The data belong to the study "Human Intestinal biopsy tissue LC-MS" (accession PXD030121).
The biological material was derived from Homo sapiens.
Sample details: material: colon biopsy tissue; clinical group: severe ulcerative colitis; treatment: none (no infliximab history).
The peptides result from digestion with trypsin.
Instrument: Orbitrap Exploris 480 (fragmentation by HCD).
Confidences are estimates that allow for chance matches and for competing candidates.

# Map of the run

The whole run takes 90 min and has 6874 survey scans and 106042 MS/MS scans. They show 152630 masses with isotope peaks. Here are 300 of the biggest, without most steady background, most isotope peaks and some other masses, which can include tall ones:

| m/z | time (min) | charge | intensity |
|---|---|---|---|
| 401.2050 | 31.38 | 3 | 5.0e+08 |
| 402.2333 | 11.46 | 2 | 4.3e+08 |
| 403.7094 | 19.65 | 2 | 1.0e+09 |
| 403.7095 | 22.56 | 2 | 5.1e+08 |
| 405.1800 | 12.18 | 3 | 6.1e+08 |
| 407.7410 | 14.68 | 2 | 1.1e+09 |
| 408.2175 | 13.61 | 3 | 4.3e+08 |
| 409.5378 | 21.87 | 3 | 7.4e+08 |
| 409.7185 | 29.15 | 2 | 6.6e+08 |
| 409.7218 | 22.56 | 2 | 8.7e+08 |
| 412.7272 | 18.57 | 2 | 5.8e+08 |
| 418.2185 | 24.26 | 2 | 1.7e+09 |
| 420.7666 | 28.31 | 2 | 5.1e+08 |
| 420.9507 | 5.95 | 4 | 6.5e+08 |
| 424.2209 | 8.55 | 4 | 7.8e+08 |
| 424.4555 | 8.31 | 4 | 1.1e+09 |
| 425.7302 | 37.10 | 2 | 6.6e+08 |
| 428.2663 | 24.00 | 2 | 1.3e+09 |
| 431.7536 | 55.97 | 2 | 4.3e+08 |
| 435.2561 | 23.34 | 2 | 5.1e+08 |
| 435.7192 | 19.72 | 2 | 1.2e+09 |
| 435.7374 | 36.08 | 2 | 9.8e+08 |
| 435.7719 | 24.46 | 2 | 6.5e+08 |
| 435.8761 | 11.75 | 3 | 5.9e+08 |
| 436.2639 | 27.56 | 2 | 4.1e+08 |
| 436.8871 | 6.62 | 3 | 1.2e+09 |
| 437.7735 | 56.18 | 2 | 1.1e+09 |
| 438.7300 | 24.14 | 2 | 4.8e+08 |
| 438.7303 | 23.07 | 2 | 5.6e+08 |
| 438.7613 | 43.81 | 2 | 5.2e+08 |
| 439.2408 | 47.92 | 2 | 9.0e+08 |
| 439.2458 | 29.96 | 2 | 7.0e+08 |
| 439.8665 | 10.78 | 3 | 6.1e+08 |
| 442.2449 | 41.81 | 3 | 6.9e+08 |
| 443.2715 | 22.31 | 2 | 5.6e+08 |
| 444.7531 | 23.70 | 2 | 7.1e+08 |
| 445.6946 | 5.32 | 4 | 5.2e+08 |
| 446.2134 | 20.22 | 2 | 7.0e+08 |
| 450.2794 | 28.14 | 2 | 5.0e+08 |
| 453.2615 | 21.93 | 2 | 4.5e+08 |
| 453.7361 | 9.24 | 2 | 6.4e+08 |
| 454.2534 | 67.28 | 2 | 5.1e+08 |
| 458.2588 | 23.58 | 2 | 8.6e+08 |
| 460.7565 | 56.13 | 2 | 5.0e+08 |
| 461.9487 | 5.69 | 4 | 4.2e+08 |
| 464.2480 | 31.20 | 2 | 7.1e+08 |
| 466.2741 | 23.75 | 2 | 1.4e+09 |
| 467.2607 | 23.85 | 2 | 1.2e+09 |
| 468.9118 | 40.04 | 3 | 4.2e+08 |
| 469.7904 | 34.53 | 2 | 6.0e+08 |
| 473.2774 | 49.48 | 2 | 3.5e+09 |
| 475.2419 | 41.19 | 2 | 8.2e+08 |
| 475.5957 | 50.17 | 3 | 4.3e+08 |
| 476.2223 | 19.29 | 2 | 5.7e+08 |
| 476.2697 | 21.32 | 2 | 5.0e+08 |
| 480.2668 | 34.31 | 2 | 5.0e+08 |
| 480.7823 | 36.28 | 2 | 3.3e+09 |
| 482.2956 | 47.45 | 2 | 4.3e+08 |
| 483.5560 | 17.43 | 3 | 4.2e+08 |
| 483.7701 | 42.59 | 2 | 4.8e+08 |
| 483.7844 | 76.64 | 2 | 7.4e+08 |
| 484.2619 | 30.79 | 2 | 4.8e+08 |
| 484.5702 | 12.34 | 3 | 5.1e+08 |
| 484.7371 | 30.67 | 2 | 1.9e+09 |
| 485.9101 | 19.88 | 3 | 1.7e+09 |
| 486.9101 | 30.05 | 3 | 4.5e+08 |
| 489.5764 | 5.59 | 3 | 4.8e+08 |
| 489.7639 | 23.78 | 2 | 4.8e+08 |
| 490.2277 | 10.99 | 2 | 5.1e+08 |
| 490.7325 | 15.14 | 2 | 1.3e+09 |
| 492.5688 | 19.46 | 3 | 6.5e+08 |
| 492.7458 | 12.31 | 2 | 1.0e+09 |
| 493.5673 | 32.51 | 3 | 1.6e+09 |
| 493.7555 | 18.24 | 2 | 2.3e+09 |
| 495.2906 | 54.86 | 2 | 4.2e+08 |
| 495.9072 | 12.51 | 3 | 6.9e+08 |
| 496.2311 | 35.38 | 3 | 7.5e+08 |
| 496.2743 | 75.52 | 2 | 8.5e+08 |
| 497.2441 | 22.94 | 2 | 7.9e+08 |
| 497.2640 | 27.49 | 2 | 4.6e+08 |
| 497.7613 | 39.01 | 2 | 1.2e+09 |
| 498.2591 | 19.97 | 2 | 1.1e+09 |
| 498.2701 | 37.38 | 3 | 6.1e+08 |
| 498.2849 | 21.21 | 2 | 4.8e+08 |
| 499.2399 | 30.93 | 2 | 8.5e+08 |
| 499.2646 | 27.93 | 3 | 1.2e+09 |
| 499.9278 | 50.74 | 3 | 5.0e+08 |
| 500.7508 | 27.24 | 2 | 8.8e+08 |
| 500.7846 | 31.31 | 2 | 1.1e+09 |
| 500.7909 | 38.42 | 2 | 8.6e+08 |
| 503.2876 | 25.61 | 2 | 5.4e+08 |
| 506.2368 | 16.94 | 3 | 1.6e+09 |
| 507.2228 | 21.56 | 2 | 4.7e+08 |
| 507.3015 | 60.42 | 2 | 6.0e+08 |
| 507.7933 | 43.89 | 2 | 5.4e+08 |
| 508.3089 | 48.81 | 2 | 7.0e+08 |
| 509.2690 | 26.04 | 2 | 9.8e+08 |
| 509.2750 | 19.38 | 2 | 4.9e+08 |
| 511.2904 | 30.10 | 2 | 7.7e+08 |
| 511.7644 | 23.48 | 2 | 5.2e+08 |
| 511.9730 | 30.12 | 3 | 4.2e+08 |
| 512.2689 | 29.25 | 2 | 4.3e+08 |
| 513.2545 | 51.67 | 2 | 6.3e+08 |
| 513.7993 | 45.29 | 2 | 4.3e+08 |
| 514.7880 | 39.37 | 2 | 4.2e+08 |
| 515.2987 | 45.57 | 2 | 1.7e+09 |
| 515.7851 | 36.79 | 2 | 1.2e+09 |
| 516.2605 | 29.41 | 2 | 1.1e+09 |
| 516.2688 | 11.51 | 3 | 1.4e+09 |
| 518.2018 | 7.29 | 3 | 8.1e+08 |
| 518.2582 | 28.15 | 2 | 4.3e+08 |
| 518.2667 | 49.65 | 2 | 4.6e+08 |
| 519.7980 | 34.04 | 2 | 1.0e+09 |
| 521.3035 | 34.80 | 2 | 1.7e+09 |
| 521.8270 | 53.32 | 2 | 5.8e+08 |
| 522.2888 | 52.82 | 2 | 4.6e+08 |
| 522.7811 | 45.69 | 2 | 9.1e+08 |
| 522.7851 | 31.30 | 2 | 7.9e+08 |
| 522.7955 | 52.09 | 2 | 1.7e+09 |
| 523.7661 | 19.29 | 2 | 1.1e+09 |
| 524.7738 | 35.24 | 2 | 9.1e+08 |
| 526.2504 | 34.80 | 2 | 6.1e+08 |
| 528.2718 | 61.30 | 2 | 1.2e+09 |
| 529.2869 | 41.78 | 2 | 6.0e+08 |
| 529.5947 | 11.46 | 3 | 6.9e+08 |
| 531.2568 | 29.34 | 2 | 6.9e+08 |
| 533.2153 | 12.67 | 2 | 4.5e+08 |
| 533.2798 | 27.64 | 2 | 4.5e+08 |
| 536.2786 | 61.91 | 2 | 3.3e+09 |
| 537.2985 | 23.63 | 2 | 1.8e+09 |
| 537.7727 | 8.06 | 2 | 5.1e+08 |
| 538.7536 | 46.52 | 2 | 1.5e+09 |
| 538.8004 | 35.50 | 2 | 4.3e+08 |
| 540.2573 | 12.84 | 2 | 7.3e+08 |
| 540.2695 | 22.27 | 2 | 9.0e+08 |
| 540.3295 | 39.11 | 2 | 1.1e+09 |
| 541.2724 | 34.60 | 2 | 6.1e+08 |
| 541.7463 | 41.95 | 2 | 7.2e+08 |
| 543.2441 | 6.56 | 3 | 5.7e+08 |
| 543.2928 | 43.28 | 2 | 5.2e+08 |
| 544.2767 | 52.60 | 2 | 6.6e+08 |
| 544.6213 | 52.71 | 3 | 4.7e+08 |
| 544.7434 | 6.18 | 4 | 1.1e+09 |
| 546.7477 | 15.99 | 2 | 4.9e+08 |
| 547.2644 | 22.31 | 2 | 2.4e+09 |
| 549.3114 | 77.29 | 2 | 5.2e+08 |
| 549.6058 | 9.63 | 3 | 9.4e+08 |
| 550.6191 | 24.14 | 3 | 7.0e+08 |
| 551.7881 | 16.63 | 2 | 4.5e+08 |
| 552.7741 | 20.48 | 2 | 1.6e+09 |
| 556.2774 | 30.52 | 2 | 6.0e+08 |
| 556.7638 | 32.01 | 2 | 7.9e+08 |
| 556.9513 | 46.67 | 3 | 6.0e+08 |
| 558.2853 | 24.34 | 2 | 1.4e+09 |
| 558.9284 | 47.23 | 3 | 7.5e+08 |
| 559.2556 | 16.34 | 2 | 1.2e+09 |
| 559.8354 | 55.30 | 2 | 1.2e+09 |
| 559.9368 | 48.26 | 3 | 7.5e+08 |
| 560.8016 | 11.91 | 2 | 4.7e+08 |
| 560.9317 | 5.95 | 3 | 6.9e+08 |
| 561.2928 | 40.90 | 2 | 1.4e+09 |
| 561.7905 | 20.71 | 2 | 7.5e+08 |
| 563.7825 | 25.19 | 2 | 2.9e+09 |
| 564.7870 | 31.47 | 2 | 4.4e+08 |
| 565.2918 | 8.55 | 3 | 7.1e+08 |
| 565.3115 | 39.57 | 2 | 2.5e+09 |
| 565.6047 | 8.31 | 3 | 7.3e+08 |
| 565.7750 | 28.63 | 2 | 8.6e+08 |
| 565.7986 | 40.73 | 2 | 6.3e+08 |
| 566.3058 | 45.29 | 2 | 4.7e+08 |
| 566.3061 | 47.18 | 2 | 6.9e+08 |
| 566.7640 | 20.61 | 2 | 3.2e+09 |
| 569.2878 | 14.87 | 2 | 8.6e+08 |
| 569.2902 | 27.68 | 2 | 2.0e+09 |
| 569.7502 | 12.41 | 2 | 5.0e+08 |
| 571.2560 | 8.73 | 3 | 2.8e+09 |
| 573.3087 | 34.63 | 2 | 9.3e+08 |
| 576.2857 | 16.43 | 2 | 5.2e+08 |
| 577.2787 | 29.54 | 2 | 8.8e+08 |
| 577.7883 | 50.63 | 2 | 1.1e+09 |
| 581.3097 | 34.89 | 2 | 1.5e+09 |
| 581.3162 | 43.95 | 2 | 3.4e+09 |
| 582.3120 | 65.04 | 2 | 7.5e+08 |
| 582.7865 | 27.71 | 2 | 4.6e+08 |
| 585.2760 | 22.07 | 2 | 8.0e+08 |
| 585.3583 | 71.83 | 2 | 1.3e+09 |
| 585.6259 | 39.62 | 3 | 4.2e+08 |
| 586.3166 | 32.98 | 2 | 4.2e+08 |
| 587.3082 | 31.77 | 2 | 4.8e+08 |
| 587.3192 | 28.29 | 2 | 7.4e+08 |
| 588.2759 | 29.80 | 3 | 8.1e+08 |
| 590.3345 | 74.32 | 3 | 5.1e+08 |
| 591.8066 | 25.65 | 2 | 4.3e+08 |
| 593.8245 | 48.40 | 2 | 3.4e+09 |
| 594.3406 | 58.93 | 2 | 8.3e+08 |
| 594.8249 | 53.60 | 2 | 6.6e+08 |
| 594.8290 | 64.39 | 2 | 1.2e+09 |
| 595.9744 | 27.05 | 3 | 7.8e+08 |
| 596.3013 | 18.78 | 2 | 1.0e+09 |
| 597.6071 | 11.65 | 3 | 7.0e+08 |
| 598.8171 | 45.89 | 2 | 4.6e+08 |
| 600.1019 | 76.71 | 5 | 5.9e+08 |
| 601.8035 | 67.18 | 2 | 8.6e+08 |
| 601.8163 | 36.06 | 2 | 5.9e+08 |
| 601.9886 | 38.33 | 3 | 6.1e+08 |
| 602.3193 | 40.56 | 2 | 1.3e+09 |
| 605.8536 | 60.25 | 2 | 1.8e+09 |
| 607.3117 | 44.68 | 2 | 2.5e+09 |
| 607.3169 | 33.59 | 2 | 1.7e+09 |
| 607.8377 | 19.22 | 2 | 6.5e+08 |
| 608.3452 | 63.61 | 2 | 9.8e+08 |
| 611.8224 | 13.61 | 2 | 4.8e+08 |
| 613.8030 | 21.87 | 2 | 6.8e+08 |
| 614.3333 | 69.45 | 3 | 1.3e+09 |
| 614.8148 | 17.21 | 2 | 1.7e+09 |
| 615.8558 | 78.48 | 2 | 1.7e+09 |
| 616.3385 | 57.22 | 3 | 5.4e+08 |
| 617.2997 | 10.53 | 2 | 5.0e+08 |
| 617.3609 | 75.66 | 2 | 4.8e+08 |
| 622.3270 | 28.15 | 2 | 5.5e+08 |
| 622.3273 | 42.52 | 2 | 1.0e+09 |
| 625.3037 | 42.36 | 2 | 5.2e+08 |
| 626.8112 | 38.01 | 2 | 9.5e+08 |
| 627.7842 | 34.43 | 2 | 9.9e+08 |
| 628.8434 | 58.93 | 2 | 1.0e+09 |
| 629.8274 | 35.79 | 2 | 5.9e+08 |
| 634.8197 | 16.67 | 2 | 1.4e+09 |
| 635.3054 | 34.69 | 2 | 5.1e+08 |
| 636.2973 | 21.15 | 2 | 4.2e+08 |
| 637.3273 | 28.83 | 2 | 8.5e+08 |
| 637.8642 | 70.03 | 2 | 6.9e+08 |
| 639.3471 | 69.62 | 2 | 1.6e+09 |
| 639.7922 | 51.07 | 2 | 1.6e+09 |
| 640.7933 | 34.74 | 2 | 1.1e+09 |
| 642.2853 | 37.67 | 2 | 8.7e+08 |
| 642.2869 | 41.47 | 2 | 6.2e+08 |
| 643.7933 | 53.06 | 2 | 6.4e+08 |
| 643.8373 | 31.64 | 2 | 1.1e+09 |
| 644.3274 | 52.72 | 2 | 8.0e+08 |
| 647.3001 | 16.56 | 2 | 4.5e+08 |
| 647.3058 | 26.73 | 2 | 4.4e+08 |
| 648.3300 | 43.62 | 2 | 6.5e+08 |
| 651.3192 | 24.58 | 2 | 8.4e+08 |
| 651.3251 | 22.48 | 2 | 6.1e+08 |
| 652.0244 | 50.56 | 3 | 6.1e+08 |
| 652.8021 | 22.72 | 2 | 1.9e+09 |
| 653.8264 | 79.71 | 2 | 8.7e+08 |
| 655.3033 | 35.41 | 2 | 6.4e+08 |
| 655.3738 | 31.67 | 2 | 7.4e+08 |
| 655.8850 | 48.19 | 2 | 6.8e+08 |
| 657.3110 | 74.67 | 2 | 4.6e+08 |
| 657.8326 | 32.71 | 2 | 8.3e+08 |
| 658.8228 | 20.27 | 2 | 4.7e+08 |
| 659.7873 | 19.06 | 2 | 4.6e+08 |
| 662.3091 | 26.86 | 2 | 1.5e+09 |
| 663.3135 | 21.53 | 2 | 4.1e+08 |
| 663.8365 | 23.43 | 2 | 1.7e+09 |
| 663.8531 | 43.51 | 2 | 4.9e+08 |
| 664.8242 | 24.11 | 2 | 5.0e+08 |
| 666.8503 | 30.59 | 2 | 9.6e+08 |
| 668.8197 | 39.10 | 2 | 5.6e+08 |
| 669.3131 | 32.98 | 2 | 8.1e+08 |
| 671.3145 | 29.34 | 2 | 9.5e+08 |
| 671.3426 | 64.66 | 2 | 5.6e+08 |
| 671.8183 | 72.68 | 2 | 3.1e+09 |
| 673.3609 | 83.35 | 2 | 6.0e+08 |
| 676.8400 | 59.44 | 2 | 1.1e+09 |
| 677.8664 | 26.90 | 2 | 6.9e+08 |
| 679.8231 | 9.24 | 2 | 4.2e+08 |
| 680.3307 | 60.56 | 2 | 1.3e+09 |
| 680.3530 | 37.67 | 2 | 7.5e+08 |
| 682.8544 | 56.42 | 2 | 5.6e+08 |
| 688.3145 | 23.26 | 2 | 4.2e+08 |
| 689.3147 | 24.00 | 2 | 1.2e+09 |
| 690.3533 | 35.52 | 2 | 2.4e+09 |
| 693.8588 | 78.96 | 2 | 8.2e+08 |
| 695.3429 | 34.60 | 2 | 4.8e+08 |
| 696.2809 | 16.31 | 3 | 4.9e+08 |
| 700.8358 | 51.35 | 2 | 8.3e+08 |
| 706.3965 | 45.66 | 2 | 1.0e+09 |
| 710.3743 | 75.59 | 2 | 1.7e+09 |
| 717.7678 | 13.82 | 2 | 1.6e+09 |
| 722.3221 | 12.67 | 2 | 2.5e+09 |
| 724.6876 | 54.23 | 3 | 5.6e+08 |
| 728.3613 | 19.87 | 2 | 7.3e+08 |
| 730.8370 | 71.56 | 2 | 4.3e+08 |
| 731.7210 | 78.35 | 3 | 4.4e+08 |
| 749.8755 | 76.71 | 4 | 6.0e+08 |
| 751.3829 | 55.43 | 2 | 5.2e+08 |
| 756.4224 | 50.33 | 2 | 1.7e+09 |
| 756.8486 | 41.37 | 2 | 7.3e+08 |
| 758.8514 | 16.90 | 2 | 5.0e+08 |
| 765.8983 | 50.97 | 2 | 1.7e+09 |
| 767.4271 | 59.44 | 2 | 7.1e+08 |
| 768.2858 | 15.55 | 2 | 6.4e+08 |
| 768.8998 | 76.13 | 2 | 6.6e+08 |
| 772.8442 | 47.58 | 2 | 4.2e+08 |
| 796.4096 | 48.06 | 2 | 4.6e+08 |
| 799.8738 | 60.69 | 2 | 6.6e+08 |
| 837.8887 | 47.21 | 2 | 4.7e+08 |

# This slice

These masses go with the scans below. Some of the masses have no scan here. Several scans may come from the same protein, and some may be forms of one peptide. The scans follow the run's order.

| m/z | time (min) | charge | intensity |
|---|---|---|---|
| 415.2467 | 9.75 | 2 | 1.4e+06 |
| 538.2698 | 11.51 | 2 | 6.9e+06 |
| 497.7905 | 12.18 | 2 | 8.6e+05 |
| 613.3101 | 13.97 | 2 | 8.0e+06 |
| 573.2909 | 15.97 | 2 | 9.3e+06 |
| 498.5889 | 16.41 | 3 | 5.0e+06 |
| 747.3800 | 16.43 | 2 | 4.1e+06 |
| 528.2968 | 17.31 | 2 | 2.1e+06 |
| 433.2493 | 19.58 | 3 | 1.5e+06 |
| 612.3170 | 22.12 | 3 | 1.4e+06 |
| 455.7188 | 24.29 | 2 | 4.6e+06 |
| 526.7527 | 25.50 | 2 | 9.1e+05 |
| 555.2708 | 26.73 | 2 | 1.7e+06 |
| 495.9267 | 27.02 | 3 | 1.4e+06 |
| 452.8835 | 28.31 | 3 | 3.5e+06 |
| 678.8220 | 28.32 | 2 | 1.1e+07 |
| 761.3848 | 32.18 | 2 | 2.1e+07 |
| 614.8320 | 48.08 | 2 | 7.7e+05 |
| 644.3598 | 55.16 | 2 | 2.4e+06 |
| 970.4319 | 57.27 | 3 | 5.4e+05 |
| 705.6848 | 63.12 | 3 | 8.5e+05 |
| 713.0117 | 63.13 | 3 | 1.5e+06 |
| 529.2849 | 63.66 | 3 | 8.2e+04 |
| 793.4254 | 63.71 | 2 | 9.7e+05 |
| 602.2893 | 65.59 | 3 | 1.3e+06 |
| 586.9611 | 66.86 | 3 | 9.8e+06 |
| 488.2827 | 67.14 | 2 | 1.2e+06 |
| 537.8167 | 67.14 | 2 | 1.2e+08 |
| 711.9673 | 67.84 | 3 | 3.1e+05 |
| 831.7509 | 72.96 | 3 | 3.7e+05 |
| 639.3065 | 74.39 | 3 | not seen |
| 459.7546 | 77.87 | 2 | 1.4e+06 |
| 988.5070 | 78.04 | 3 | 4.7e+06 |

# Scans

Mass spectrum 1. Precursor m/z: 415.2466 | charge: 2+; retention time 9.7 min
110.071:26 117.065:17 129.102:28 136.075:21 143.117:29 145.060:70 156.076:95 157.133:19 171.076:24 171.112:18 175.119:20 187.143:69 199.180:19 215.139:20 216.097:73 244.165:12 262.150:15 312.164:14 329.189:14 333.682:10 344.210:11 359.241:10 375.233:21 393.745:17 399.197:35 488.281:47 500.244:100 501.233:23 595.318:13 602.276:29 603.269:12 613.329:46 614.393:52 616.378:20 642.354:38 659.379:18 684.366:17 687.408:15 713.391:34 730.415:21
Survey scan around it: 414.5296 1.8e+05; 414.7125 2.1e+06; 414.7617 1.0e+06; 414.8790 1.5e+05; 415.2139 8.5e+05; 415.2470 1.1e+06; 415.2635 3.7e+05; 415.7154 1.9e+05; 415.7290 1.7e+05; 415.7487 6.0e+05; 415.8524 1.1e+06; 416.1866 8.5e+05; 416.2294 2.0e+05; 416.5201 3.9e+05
Peptide candidates:
#1 VAK(carb)EIAR	0.90
Assignments:
143.117  a2
171.112  b2
175.119  y1
359.241  y3
488.281  y4
642.354  y5-NH3
659.379  y5
713.391  y6-NH3
730.415  y6

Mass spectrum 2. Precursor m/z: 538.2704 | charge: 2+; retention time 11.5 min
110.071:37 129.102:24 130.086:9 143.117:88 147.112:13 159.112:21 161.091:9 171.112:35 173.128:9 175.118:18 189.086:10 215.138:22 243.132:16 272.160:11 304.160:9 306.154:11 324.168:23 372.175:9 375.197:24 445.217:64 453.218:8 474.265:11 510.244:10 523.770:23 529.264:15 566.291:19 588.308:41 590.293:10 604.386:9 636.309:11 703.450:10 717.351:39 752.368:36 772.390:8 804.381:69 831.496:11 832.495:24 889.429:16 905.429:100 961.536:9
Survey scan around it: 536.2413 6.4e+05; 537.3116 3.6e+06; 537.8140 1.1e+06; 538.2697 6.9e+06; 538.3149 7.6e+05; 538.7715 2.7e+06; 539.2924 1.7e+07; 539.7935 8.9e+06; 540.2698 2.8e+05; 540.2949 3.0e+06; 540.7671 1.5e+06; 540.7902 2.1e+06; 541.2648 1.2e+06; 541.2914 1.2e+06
Peptide candidates:
#1 GITSENVAER	0.99
Assignments:
143.117  a2
161.091  internal TS-CO
171.112  b2
175.118  y1
189.086  internal TS
215.138  internal IT
272.160  b3
304.160  y2
375.197  y3
453.218  y8^2+
474.265  y4
529.264  parent-H2O^2+
588.308  y5
717.351  y6
804.381  y7
905.429  y8

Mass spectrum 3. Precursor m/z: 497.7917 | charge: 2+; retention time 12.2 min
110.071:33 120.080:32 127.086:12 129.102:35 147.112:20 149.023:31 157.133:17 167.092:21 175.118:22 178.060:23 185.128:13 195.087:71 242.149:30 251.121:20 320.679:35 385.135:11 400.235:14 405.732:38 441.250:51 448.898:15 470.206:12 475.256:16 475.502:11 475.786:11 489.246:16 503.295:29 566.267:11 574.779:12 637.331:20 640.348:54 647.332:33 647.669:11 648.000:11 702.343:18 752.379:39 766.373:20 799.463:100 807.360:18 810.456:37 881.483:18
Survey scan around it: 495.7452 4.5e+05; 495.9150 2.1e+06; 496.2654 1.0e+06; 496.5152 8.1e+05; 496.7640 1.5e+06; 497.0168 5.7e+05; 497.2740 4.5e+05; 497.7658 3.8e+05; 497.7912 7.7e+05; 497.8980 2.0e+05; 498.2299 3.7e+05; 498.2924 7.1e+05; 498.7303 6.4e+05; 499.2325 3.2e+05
Peptide candidates:
#1 LAGLHQVTR	0.99
Assignments:
110.071  immonium H
157.133  a2
175.118  y1
185.128  b2
242.149  b3
320.679  y5^2+
405.732  y7^2+
441.250  y8^2+
503.295  y4
640.348  y5
810.456  y7

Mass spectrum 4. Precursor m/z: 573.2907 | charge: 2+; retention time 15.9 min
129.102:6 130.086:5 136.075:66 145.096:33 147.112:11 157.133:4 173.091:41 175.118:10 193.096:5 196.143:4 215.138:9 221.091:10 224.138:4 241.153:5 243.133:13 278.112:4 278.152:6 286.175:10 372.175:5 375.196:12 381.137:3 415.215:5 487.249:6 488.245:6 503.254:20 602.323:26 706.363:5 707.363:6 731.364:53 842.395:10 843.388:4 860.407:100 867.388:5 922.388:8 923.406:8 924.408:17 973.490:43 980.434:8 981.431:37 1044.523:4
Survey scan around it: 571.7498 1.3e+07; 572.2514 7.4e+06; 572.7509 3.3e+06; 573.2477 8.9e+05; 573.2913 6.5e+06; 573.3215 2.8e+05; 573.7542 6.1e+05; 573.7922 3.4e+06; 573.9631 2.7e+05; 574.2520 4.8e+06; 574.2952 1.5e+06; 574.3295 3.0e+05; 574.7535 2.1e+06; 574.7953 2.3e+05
Peptide candidates:
#1 TAIEEVQAER	0.99
Assignments:
145.096  a2
173.091  b2
175.118  y1
215.138  internal IE-CO
243.133  internal IE
286.175  b3
372.175  internal IEE
375.196  y3
415.215  b4
487.249  y8^2+
503.254  y4
602.323  y5
731.364  y6
842.395  y7-H2O
860.407  y7
973.490  y8
1044.523  y9

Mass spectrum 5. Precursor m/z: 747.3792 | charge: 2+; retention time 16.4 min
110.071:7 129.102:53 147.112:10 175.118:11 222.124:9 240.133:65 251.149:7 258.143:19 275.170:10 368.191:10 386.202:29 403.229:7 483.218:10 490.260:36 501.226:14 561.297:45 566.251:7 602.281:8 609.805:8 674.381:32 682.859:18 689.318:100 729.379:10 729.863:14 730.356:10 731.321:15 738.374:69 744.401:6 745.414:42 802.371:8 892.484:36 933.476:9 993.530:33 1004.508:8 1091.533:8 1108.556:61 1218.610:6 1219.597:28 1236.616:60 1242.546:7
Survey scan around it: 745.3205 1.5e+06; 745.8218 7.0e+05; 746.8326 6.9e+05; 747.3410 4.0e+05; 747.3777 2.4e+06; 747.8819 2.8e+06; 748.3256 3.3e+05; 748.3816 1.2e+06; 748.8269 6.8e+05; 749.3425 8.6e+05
Peptide candidates:
#1 EKQDTFALASQQK	0.99
Assignments:
129.102  y1-H2O
147.112  y1
240.133  b2-H2O
258.143  b2
275.170  y2
368.191  b3-H2O
386.202  b3
403.229  y3
483.218  b4-H2O
490.260  y4
501.226  b4
561.297  y5
602.281  b5
609.805  y11-H2O^2+
674.381  y6
682.859  y12^2+
738.374  parent-H2O^2+
745.414  y7
802.371  b7-H2O
892.484  y8
993.530  y9
1004.508  b9
1091.533  b10
1108.556  y10
1218.610  y11-H2O
1219.597  b11
1236.616  y11

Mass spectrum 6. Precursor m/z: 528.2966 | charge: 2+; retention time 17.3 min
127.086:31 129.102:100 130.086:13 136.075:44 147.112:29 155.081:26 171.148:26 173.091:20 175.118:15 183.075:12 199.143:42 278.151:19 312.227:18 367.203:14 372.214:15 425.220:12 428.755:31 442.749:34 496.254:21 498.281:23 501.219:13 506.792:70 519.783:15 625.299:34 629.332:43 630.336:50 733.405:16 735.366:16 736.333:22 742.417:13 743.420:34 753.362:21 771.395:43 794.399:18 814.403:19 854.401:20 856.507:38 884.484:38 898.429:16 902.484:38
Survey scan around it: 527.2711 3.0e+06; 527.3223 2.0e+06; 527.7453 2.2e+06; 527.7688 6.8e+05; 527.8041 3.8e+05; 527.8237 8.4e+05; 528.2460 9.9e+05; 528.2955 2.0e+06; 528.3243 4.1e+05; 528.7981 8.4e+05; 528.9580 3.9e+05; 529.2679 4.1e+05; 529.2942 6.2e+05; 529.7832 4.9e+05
Peptide candidates: no peptide assigned

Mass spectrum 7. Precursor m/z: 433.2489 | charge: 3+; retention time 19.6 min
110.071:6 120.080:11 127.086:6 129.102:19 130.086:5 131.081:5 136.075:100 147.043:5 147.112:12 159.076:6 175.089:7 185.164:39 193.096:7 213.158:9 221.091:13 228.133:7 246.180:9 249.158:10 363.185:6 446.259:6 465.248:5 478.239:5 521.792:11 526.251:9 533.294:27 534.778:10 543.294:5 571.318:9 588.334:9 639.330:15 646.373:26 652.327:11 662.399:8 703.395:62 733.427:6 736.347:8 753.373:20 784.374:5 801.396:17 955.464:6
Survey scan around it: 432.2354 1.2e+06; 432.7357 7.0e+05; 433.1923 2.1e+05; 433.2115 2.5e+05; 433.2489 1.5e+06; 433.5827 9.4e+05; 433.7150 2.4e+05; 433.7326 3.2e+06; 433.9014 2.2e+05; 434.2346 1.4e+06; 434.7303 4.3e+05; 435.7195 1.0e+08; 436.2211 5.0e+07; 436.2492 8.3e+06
Peptide candidates:
#1 LVIK(carb)NQQFHK	0.20
#2 (carb)-LVIKNQQFHK	0.10
Same sequence; the site is what is uncertain.
Assignments under the best match:
110.071  immonium H
120.080  immonium F
129.102  y1-H2O
130.086  y1-NH3
147.112  y1
185.164  a2
213.158  b2
478.239  y7-NH3^2+
534.778  y8-NH3^2+
543.294  y8^2+
784.374  y6-NH3
801.396  y6
955.464  y7-NH3

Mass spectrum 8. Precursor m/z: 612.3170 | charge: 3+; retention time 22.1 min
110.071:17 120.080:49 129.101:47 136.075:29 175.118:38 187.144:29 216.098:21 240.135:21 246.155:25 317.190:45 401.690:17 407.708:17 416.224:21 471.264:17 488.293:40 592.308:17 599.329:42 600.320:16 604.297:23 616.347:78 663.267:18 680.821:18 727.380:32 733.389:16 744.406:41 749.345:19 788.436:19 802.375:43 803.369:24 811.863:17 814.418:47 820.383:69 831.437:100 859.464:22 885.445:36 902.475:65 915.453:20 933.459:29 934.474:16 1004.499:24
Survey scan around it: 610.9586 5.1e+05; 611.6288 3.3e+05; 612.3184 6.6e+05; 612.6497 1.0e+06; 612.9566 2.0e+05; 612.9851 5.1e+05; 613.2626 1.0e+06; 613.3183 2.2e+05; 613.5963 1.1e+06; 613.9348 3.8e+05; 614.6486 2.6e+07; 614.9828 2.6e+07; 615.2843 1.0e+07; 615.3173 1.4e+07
Against scan 5, this peptide measures about 341.19 Da heavier. Recurring here: scan 5's b9. Moved by the same mass: scan 5's y1 to 488.293 (y4 here), y2 to 616.347 (y5 here), y3 to 744.406 (y6 here), y4 to 831.437 (y7 here), y5 to 902.475 (y8 here).
Peptide candidates:
#1 EKQDTFALASQQK(carb)AAR	0.90
Assignments:
120.080  immonium F
175.118  y1
216.098  internal SQ
240.135  b2-H2O
246.155  y2
317.190  y3
401.690  b7-H2O^2+
407.708  y7-NH3^2+
416.224  y7^2+
471.264  y4-NH3
488.293  y4
599.329  y5-NH3
616.347  y5
727.380  y6-NH3
744.406  y6
749.345  b6
802.375  b7-H2O
814.418  y7-NH3
820.383  b7
831.437  y7
885.445  y8-NH3
902.475  y8
915.453  b8-H2O
933.459  b8
1004.499  b9

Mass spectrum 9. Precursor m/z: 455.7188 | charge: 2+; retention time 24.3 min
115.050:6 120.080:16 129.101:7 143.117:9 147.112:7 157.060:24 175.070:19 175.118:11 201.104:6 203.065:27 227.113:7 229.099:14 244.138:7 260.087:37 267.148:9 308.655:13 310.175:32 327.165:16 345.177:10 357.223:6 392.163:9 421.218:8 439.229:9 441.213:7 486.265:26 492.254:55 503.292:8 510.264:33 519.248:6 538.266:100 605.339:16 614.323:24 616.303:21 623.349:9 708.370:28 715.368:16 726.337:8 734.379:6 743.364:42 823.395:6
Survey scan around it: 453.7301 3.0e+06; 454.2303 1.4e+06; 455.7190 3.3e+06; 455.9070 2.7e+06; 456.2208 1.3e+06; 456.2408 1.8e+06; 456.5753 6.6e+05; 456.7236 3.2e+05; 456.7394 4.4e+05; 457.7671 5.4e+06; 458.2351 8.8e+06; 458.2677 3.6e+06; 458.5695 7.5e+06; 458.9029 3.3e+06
Peptide candidates:
#1 SDGIPMYK	0.99
Assignments:
129.101  y1-H2O
147.112  y1
175.070  a2
203.065  b2
260.087  b3
310.175  y2
392.163  internal PMY
441.213  y3
538.266  y4
708.370  y6
823.395  y7
Likely interfering peptide: SRLEQEIATYR, 3+, precursor 455.91. Ions: y1 175.118, b2 244.138, b3 357.223, y3 439.229, b4 486.265, y4 510.264, b5 614.323, y5 623.349, b6 743.364

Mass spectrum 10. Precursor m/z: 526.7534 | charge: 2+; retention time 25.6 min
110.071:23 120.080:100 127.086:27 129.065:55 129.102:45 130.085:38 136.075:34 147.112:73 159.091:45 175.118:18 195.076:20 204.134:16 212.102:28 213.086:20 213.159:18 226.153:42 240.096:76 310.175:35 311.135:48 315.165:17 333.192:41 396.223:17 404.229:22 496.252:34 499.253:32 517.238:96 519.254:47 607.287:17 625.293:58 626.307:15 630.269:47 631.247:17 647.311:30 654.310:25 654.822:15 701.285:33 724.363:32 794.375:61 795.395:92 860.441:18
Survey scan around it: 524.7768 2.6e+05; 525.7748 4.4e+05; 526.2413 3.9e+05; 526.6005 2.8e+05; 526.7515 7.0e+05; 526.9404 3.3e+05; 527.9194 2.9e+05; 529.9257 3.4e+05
Peptide candidates:
#1 EQAVEWYK	0.99
Assignments:
129.102  y1-H2O
130.085  y1-NH3
136.075  immonium Y
147.112  y1
159.091  immonium W
240.096  b2-H2O
310.175  y2
311.135  b3-H2O
496.252  y3
607.287  y4-H2O
625.293  y4
724.363  y5
795.395  y6
Likely interfering peptide: QEFQDAWK, 2+, precursor 526.24. Ions: y2 333.192, y3 404.229, y4 519.254, y5 647.311, y6 794.375

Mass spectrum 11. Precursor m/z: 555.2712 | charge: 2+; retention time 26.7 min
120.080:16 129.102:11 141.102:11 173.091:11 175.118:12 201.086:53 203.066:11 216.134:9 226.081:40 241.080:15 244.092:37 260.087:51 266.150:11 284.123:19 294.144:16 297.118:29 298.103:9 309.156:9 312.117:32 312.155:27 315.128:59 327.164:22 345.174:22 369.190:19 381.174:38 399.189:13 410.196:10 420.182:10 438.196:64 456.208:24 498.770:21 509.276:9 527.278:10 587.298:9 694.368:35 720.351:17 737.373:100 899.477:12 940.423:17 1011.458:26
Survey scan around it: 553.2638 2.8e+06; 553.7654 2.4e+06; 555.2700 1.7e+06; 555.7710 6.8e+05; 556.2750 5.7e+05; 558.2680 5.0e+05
Relative to scan 9, this peptide measures about 199.10 Da heavier. Recurring here: scan 9's b2 and b3. Shifted by that mass: scan 9's y2 to 509.276 (y3 here), y4 to 737.373 (y5 here).
Peptide candidates:
#1 SDGIPMYK(carb)R	0.90
Assignments:
175.118  y1
203.066  b2
260.087  b3
369.190  y5^2+
509.276  y3
720.351  y5-NH3
737.373  y5

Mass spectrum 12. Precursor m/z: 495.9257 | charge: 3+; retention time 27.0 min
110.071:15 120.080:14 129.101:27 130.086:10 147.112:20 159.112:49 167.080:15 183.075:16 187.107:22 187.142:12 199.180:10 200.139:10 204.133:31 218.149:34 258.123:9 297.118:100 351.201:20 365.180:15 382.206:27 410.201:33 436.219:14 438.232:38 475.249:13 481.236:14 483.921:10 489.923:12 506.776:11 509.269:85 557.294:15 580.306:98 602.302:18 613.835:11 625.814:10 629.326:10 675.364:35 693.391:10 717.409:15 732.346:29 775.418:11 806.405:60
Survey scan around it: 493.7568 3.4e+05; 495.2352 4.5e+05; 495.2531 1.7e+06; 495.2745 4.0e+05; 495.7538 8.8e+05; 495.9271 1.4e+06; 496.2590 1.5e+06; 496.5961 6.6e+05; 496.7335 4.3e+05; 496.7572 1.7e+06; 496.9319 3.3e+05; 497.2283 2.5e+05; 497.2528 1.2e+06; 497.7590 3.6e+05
Peptide candidates:
#1 QMLTASHTLAVDAK	0.90
Assignments:
110.071  immonium H
129.101  y1-H2O
130.086  y1-NH3
147.112  y1
200.139  y2-H2O
218.149  y2
489.923  parent-H2O^3+
506.776  y10^2+
557.294  y11^2+
613.835  y12^2+
625.814  b12-H2O^2+
717.409  y7

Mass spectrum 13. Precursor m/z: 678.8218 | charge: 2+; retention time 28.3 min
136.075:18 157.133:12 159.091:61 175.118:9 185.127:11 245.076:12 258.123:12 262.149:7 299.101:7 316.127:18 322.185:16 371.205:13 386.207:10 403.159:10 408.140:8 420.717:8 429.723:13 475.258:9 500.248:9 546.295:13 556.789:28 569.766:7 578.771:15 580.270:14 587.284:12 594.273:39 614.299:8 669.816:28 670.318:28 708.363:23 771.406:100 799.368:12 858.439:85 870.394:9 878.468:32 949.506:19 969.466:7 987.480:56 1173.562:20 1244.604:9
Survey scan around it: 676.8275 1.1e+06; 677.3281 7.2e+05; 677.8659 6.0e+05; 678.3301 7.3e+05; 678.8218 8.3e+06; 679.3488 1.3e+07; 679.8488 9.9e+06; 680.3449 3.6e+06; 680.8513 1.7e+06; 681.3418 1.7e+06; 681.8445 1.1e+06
Peptide candidates:
#1 EDYAGLKEEFR	0.99
Assignments:
136.075  immonium Y
175.118  y1
245.076  b2
322.185  y2
408.140  b3
475.258  y8^2+
556.789  y9^2+
580.270  y4
614.299  y10^2+
669.816  parent-H2O^2+
670.318  parent-H2O^2+ isotope
708.363  y5
878.468  y7
949.506  y8

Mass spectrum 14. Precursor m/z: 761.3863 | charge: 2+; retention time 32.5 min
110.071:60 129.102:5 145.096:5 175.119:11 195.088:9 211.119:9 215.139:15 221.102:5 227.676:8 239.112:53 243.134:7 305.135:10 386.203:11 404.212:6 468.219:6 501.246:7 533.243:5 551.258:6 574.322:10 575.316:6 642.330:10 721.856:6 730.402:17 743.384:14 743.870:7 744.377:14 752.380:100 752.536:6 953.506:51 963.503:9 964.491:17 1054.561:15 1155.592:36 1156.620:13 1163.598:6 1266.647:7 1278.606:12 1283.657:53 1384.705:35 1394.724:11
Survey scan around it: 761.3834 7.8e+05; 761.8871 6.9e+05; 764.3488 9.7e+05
Peptide candidates: no confident match

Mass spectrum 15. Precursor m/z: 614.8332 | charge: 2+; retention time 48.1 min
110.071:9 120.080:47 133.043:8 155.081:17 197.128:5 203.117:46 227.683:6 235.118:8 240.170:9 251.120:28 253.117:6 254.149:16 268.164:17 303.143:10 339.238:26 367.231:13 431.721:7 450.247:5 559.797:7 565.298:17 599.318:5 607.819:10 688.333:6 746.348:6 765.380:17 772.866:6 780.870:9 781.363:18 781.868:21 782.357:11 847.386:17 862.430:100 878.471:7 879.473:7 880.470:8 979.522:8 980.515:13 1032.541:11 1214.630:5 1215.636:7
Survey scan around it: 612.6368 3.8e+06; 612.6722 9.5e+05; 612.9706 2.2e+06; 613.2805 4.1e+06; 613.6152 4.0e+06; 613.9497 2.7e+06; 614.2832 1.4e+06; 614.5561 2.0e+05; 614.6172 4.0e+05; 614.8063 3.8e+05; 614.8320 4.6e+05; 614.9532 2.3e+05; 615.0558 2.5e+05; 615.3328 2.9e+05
Peptide candidates:
#1 VPGIPSGMETLK	0.90
Assignments:
197.128  b2
254.149  b3
268.164  internal PGI
339.238  a4
367.231  b4
431.721  y8^2+
565.298  y11^2+
765.380  y7
862.430  y8
1032.541  y10

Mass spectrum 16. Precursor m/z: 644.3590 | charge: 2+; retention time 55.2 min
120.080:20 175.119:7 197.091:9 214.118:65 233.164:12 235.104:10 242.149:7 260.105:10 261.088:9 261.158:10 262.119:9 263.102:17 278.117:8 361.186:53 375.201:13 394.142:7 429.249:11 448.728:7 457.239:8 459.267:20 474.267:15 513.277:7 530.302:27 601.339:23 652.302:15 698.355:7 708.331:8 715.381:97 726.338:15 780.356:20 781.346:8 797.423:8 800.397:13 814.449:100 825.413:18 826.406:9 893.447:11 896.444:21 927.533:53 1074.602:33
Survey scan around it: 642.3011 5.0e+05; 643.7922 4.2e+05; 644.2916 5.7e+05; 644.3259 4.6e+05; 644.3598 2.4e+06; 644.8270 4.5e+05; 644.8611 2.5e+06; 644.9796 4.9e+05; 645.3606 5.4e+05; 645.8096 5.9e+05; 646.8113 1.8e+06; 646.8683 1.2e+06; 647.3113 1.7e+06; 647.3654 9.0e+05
Peptide candidates:
#1 VNFLVNAAGINR	0.99
Assignments:
120.080  immonium F
175.119  y1
197.091  b2-NH3
214.118  b2
233.164  internal FL-CO
242.149  internal AGI
261.158  internal FL
262.119  internal NF
361.186  b3
375.201  internal NFL
457.239  b4-NH3
459.267  y4
474.267  b4
513.277  y5-NH3
530.302  y5
601.339  y6
698.355  y7-NH3
715.381  y7
797.423  y8-NH3
814.449  y8
927.533  y9
1074.602  y10

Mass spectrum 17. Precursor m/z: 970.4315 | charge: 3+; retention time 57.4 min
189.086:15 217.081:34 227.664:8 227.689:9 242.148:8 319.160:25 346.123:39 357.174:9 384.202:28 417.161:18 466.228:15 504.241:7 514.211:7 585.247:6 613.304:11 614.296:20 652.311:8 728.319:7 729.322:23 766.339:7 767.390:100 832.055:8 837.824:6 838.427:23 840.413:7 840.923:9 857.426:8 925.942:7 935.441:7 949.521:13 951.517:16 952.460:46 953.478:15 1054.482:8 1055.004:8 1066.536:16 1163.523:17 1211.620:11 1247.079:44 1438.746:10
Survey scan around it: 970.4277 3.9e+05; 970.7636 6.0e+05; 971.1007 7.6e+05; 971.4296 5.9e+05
Peptide candidates:
#1 SEEAPAGC(cam)GAEGGGPGSGPFADLAPGAVHMR	0.90
Assignments:
189.086  a2
217.081  b2
346.123  b3
384.202  y7^2+
417.161  b4
514.211  b5
585.247  b6
767.390  y7
838.427  y8
840.413  y17^2+
925.942  y20^2+
951.517  y9
1054.482  y23^2+
1066.536  y10
1247.079  y27^2+
1438.746  y14

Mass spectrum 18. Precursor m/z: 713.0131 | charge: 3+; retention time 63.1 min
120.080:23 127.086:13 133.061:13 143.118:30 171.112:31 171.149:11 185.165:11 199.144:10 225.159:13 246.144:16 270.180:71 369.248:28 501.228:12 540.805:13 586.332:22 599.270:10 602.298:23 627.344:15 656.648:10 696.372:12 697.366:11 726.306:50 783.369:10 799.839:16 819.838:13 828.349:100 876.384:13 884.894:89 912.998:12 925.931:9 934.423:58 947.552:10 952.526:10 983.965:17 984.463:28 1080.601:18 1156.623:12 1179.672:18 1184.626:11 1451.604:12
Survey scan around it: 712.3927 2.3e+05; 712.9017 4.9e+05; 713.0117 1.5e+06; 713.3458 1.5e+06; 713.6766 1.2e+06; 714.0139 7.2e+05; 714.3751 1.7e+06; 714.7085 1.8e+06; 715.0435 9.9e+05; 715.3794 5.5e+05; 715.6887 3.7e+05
Peptide candidates:
#1 GLVVLGFPC(cam)NQFGHQENAK with a sodium ion in place of a proton (+21.982 Da); the site is not settled	0.40
Assignments:
120.080  immonium F
143.118  a2
171.112  b2
171.149  internal VV-CO
199.144  internal VV
270.180  b3
369.248  b4
726.306  y12^2+
799.839  y13^2+
819.838  y14-NH3^2+
828.349  y14^2+
876.384  y15-NH3^2+
884.894  y15^2+
934.423  y16^2+
983.965  y17^2+
984.463  y17^2+ isotope
1451.604  y12

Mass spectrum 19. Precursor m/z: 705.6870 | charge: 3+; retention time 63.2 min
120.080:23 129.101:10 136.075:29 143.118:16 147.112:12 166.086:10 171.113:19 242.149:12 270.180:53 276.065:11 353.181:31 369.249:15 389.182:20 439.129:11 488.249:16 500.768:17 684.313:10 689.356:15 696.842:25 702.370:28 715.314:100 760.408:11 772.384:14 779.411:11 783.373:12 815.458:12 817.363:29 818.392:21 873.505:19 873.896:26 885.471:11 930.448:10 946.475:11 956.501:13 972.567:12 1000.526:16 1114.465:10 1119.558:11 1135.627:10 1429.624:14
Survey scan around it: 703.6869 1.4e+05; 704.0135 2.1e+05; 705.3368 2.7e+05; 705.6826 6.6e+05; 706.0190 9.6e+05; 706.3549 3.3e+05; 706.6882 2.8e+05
Peptide candidates:
#1 GLVVLGFPC(cam)NQFGHQENAK	0.90
Assignments:
120.080  immonium F
129.101  y1-H2O
143.118  a2
147.112  y1
171.113  b2
270.180  b3
369.249  b4
715.314  y12^2+
783.373  y7
817.363  y14^2+
873.896  y15^2+
930.448  y8
1429.624  y12

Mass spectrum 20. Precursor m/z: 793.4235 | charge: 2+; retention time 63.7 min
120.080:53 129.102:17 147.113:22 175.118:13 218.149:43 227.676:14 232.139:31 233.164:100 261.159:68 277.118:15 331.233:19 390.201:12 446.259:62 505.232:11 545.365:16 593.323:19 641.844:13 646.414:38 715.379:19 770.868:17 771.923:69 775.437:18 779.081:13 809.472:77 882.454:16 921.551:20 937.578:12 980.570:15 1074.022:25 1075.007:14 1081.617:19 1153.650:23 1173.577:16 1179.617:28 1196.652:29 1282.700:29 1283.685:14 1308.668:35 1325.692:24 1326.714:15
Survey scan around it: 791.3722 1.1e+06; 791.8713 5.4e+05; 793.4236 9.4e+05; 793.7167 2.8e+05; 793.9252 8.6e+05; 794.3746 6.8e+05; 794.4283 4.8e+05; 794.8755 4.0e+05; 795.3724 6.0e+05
Peptide candidates:
#1 LFEDTK(carb)YTTLIAK	0.90
Assignments:
120.080  immonium F
129.102  y1-H2O
147.113  y1
218.149  y2
233.164  a2
261.159  b2
277.118  internal FE
331.233  y3
390.201  b3
505.232  b4
545.365  y5
646.414  y6
809.472  y7
980.570  y8
1081.617  y9
1179.617  y10-NH3
1196.652  y10
1308.668  y11-NH3
1325.692  y11

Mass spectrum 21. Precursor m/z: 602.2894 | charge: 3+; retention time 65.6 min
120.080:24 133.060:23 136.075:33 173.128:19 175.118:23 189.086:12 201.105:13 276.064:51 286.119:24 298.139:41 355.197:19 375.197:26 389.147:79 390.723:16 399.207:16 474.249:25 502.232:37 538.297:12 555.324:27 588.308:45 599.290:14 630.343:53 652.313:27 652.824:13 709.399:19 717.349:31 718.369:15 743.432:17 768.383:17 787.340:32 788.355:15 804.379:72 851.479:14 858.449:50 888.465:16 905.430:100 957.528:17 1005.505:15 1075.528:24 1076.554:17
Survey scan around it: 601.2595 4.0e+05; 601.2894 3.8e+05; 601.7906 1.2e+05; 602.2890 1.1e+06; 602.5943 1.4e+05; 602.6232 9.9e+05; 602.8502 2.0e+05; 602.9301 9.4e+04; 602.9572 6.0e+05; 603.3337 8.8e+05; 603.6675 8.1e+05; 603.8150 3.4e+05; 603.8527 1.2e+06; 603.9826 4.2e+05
Against scan 2, the neutral mass is about 729.32 Da heavier. Recurring here: that scan's y1, y3, y5, y6, y7 and y8.
Peptide candidates:
#1 DC(cam)LIPMGITSENVAER	0.99
Assignments:
175.118  y1
189.086  internal TS
276.064  b2
286.119  internal PMG
375.197  y3
389.147  b3
399.207  internal IPMG
502.232  b4
588.308  y5
652.313  y12^2+
717.349  y6
787.340  b7
804.379  y7
905.430  y8
1075.528  y10

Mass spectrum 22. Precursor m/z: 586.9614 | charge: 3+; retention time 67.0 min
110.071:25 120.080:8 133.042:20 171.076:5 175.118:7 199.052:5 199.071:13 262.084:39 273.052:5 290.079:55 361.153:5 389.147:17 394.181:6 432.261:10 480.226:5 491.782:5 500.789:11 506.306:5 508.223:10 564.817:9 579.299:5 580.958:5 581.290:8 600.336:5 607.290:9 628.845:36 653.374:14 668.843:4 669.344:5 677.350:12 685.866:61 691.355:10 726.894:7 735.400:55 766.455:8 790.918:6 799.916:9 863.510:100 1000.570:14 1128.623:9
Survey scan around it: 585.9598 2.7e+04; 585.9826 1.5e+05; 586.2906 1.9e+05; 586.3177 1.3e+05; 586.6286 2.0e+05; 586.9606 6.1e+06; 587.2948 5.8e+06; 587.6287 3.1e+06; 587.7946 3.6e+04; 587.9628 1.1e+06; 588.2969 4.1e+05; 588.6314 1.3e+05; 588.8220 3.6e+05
Peptide candidates:
#1 C(cam)EVNGAGAHPLFAFLR	0.99
Assignments:
110.071  immonium H
120.080  immonium F
133.042  a1
175.118  y1
262.084  a2
290.079  b2
361.153  a3
389.147  b3
432.261  y7^2+
500.789  y8^2+
506.306  y4
564.817  y10^2+
580.958  parent-H2O^3+
581.290  parent-NH3^3+
600.336  y11^2+
628.845  y12^2+
653.374  y5
677.350  y13-NH3^2+
685.866  y13^2+
726.894  y14-NH3^2+
735.400  y14^2+
766.455  y6
790.918  y15-H2O^2+
799.916  y15^2+
863.510  y7
1000.570  y8
1128.623  y10

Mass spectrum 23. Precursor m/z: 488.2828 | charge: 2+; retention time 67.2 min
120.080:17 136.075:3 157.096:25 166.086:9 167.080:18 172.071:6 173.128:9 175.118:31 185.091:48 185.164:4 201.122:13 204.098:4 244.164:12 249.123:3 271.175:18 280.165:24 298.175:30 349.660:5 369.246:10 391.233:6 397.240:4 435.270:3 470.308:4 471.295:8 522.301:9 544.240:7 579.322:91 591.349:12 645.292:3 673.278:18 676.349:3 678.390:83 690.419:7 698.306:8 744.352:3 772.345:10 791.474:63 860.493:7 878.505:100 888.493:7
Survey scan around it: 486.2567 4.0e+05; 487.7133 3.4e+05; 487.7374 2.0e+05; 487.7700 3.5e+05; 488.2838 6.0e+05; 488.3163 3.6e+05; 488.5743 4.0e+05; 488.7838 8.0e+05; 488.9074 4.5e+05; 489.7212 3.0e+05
Peptide candidates:
#1 PSLVGSFIR	0.99
Assignments:
120.080  immonium F
157.096  a2
167.080  b2-H2O
173.128  internal SL-CO
175.118  y1
185.091  b2
201.122  internal SL
271.175  y2-NH3
280.165  b3-H2O
298.175  b3
369.246  a4
397.240  b4
435.270  y3
522.301  y4
579.322  y5
678.390  y6
791.474  y7
860.493  y8-H2O
878.505  y8

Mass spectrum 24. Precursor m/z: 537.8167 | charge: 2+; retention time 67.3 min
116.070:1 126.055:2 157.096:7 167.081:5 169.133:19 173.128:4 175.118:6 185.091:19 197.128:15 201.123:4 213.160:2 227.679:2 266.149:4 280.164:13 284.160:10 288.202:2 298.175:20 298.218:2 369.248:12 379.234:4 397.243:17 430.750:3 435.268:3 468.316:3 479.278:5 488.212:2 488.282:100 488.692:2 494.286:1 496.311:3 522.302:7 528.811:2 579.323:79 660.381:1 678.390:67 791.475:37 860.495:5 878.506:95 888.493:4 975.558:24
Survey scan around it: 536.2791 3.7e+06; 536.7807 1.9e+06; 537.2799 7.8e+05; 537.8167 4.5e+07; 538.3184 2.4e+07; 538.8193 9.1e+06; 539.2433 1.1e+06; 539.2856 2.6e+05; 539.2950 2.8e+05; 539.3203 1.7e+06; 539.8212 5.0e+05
Against scan 23, the neutral mass is about 99.07 Da heavier. The two peak together, so the shorter may have broken off the longer in the ion source. Shared peaks include that scan's y1, y3, y4, y5, y6, y7 and y8. Shifted by that mass: scan 23's b2 to 284.160 (b3 here), b3 to 397.243 (b4 here), b4 to 496.311 (b5 here).
Peptide candidates:
#1 VPSLVGSFIR	0.99
Assignments:
157.096  internal VG
167.081  internal PS-H2O
169.133  a2
173.128  internal SL-CO
175.118  y1
185.091  internal PS
197.128  b2
201.123  internal SL
213.160  internal LV
266.149  b3-H2O
280.164  internal PSL-H2O
284.160  b3
288.202  y2
298.175  internal PSL
369.248  a4
379.234  b4-H2O
397.243  b4
430.750  y8-H2O^2+
435.268  y3
468.316  a5
479.278  y9-H2O^2+
488.282  y9^2+
496.311  b5
522.302  y4
528.811  parent-H2O^2+
579.323  y5
660.381  y6-H2O
678.390  y6
791.475  y7
860.495  y8-H2O
878.506  y8
975.558  y9

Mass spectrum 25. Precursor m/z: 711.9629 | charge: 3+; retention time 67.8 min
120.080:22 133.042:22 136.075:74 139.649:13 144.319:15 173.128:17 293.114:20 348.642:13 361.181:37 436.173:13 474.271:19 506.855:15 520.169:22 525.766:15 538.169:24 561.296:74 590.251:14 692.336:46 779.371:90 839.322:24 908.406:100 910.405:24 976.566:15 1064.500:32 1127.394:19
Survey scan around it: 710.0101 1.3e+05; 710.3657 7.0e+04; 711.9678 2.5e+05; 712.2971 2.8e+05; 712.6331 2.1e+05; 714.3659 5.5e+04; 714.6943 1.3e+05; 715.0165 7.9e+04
Peptide candidates:
#1 N(deam)GSYDIGMAC(cam)GVESMSLADR	0.95
Assignments:
133.042  immonium C(cam)
136.075  immonium Y
361.181  y3
474.271  y4
520.169  b5-H2O
538.169  b5
561.296  y5
692.336  y6
779.371  y7
839.322  b8
908.406  y8
1064.500  y10
1127.394  b11

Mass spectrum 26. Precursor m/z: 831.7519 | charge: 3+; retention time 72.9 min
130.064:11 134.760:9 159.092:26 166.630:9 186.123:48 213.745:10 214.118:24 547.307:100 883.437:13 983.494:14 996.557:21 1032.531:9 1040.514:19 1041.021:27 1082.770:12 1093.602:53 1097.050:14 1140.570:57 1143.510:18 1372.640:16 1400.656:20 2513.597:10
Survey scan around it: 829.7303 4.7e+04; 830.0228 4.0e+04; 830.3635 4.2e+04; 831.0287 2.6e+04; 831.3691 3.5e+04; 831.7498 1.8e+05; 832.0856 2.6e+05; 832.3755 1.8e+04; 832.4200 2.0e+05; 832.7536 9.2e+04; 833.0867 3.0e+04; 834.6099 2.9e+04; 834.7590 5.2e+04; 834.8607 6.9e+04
Peptide candidates:
#1 NVSINTVTYEWAPPVQNQALAR + a sodium ion in place of a proton (+21.982 Da) (site open)	0.40
Assignments:
159.092  immonium W
186.123  a2
214.118  b2
547.307  y10^2+
883.437  y15^2+
983.494  y17^2+
996.557  y9
1040.514  y18^2+
1041.021  y18^2+ isotope
1093.602  y10
1097.050  y19^2+
1140.570  y20^2+
1143.510  b10
1372.640  a12
1400.656  b12

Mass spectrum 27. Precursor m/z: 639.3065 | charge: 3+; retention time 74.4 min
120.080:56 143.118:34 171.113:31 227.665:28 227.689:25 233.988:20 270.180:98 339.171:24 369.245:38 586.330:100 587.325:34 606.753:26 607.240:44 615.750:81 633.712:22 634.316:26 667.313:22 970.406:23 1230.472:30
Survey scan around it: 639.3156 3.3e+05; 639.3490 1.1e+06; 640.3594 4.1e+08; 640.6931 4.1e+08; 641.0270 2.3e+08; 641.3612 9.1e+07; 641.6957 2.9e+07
Compared with scan 19, the neutral mass is about 199.14 Da lighter. The peaks in common include scan 19's b2, b3 and b4. Moved by the same mass, divided by the ion's charge: scan 19's y12 to 1230.472 (y10 here), y12^2+ to 615.750 (y10^2+ here).
Peptide candidates:
#1 GLVVLGFPC(cam)NQFGHQEN	0.85
Assignments:
120.080  immonium F
143.118  a2
171.113  b2
270.180  b3
369.245  b4
606.753  y10-H2O^2+
607.240  y10-NH3^2+
615.750  y10^2+
1230.472  y10

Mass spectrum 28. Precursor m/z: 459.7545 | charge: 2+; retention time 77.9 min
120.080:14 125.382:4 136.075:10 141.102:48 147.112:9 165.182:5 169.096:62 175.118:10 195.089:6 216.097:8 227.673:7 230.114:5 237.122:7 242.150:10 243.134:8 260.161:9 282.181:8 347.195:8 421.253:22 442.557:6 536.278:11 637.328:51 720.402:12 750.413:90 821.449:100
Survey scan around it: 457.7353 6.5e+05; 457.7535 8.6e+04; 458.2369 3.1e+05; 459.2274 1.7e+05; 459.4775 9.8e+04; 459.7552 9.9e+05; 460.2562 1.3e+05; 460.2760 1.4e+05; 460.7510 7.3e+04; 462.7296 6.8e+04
Peptide candidates:
#1 PALTDFVR	0.99
Assignments:
120.080  immonium F
141.102  a2
169.096  b2
175.118  y1
282.181  b3
421.253  y3
536.278  y4
637.328  y5
750.413  y6
821.449  y7

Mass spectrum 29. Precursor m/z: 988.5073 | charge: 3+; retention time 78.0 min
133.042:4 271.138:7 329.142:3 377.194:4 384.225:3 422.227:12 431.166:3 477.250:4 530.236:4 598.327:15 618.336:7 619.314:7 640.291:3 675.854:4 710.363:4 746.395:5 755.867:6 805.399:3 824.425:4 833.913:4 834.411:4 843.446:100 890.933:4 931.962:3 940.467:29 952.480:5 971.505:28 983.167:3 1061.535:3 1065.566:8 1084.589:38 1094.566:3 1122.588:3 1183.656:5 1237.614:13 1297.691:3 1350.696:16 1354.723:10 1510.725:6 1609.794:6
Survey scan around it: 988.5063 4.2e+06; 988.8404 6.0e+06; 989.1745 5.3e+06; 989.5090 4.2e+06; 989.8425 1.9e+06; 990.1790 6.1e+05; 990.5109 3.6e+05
Peptide candidates:
#1 DVNLRPEQLGDIC(cam)VGNVLQPGAGAIMAR	0.99
Assignments:
133.042  immonium C(cam)
271.138  internal VGN
329.142  b3
377.194  y3
384.225  internal GNVL
422.227  y9^2+
431.166  internal C(cam)VGN
598.327  b5
618.336  y6
619.314  b11^2+
640.291  internal PEQLGD
675.854  b12^2+
746.395  y8
755.867  b13^2+
805.399  b14^2+
824.425  b7
833.913  b15^2+
834.411  b15^2+ isotope
843.446  y9
890.933  b16^2+
931.962  b17-NH3^2+
940.467  b17^2+
952.480  b8
971.505  y10
1061.535  y21-H2O^2+
1065.566  b9
1084.589  y11
1122.588  b10
1183.656  y12
1237.614  b11
1297.691  y13
1350.696  b12
1354.723  y14
1510.725  b13
1609.794  b14

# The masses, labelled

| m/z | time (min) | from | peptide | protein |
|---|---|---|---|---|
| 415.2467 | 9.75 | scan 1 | VAK(carb)EIAR | CUTA |
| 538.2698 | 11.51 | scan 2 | GITSENVAER | ACAA1 |
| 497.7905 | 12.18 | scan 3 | LAGLHQVTR | RPP25 |
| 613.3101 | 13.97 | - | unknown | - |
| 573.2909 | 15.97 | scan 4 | TAIEEVQAER | P3H1 |
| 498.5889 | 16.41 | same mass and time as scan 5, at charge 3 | EKQDTFALASQQK | ACAA1 |
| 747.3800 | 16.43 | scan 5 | EKQDTFALASQQK | ACAA1 |
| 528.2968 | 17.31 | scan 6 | unknown | - |
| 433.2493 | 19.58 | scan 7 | LVIK(carb)NQQFHK (only a guess) | NONO, if the peptide is right |
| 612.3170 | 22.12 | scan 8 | EKQDTFALASQQK(carb)AAR | ACAA1 |
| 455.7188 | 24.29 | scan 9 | SDGIPMYK | TES |
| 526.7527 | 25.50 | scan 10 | EQAVEWYK | SPAST |
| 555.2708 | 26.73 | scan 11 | SDGIPMYK(carb)R | TES |
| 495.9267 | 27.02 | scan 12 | QMLTASHTLAVDAK | PTK2B |
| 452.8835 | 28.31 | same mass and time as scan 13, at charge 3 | EDYAGLKEEFR | GSTO1 |
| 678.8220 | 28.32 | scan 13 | EDYAGLKEEFR | GSTO1 |
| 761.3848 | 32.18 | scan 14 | unknown | - |
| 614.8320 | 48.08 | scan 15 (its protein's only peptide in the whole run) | VPGIPSGMETLK | SULT1A2 (rests on one peptide) |
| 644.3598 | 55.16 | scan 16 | VNFLVNAAGINR | CBR4 |
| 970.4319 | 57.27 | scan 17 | SEEAPAGC(cam)GAEGGGPGSGPFADLAPGAVHMR | RPP25 |
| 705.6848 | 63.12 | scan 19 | GLVVLGFPC(cam)NQFGHQENAK | GPX1 |
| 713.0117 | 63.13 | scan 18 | GLVVLGFPC(cam)NQFGHQENAK plus a sodium ion in place of a proton (+21.982 Da), site not determined (only a guess) | GPX1, if the peptide is right |
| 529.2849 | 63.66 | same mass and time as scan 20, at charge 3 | LFEDTK(carb)YTTLIAK | TES |
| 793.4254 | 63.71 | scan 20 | LFEDTK(carb)YTTLIAK | TES |
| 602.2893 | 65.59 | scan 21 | DC(cam)LIPMGITSENVAER | ACAA1 |
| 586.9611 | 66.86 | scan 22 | C(cam)EVNGAGAHPLFAFLR | GPX1 |
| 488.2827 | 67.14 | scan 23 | PSLVGSFIR | GSTO1 |
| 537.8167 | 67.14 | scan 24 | VPSLVGSFIR | GSTO1 |
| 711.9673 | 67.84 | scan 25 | N(deam)GSYDIGMAC(cam)GVESMSLADR | ACAA1 |
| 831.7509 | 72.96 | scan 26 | NVSINTVTYEWAPPVQNQALAR, carrying a sodium ion in place of a proton (+21.982 Da) at an undetermined site (only a guess) | TES, if the peptide is right |
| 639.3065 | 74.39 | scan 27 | GLVVLGFPC(cam)NQFGHQEN | GPX1 |
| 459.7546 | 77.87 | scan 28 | PALTDFVR | CUTA |
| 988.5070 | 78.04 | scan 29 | DVNLRPEQLGDIC(cam)VGNVLQPGAGAIMAR | ACAA1 |

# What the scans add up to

- Scans 1 and 28: 2 peptides of Protein CutA (CUTA, O60888). These scans cover residues 80-86 and 131-138 of its 179 residues.
- Scans 2, 5, 8, 21, 25 and 29: 6 peptides of 3-ketoacyl-CoA thiolase, peroxisomal (ACAA1, P09110). These scans cover residues 75-102, 139-158, 176-191 and 197-212 of its 424 residues.
- Scans 3 and 17: 2 peptides of Ribonuclease P protein subunit p25 (RPP25, Q9BUL9). These scans cover residues 9-39 and 88-96 of its 199 residues.
- Scans 9, 11 and 20: 3 peptides of Testin (TES, Q9UGI8). These scans cover residues 66-78 and 81-89 of its 421 residues. Scan 26 may belong here too.
- Scans 13, 23 and 24: 3 peptides of Glutathione S-transferase omega-1 (GSTO1, P78417). These scans cover residues 123-132 and 137-147 of its 241 residues.
- Scans 19, 22 and 27: 3 peptides of Glutathione peroxidase 1 (GPX1, P07203). These scans cover residues 70-88 and 115-130 of its 203 residues. Scan 18 may belong here too.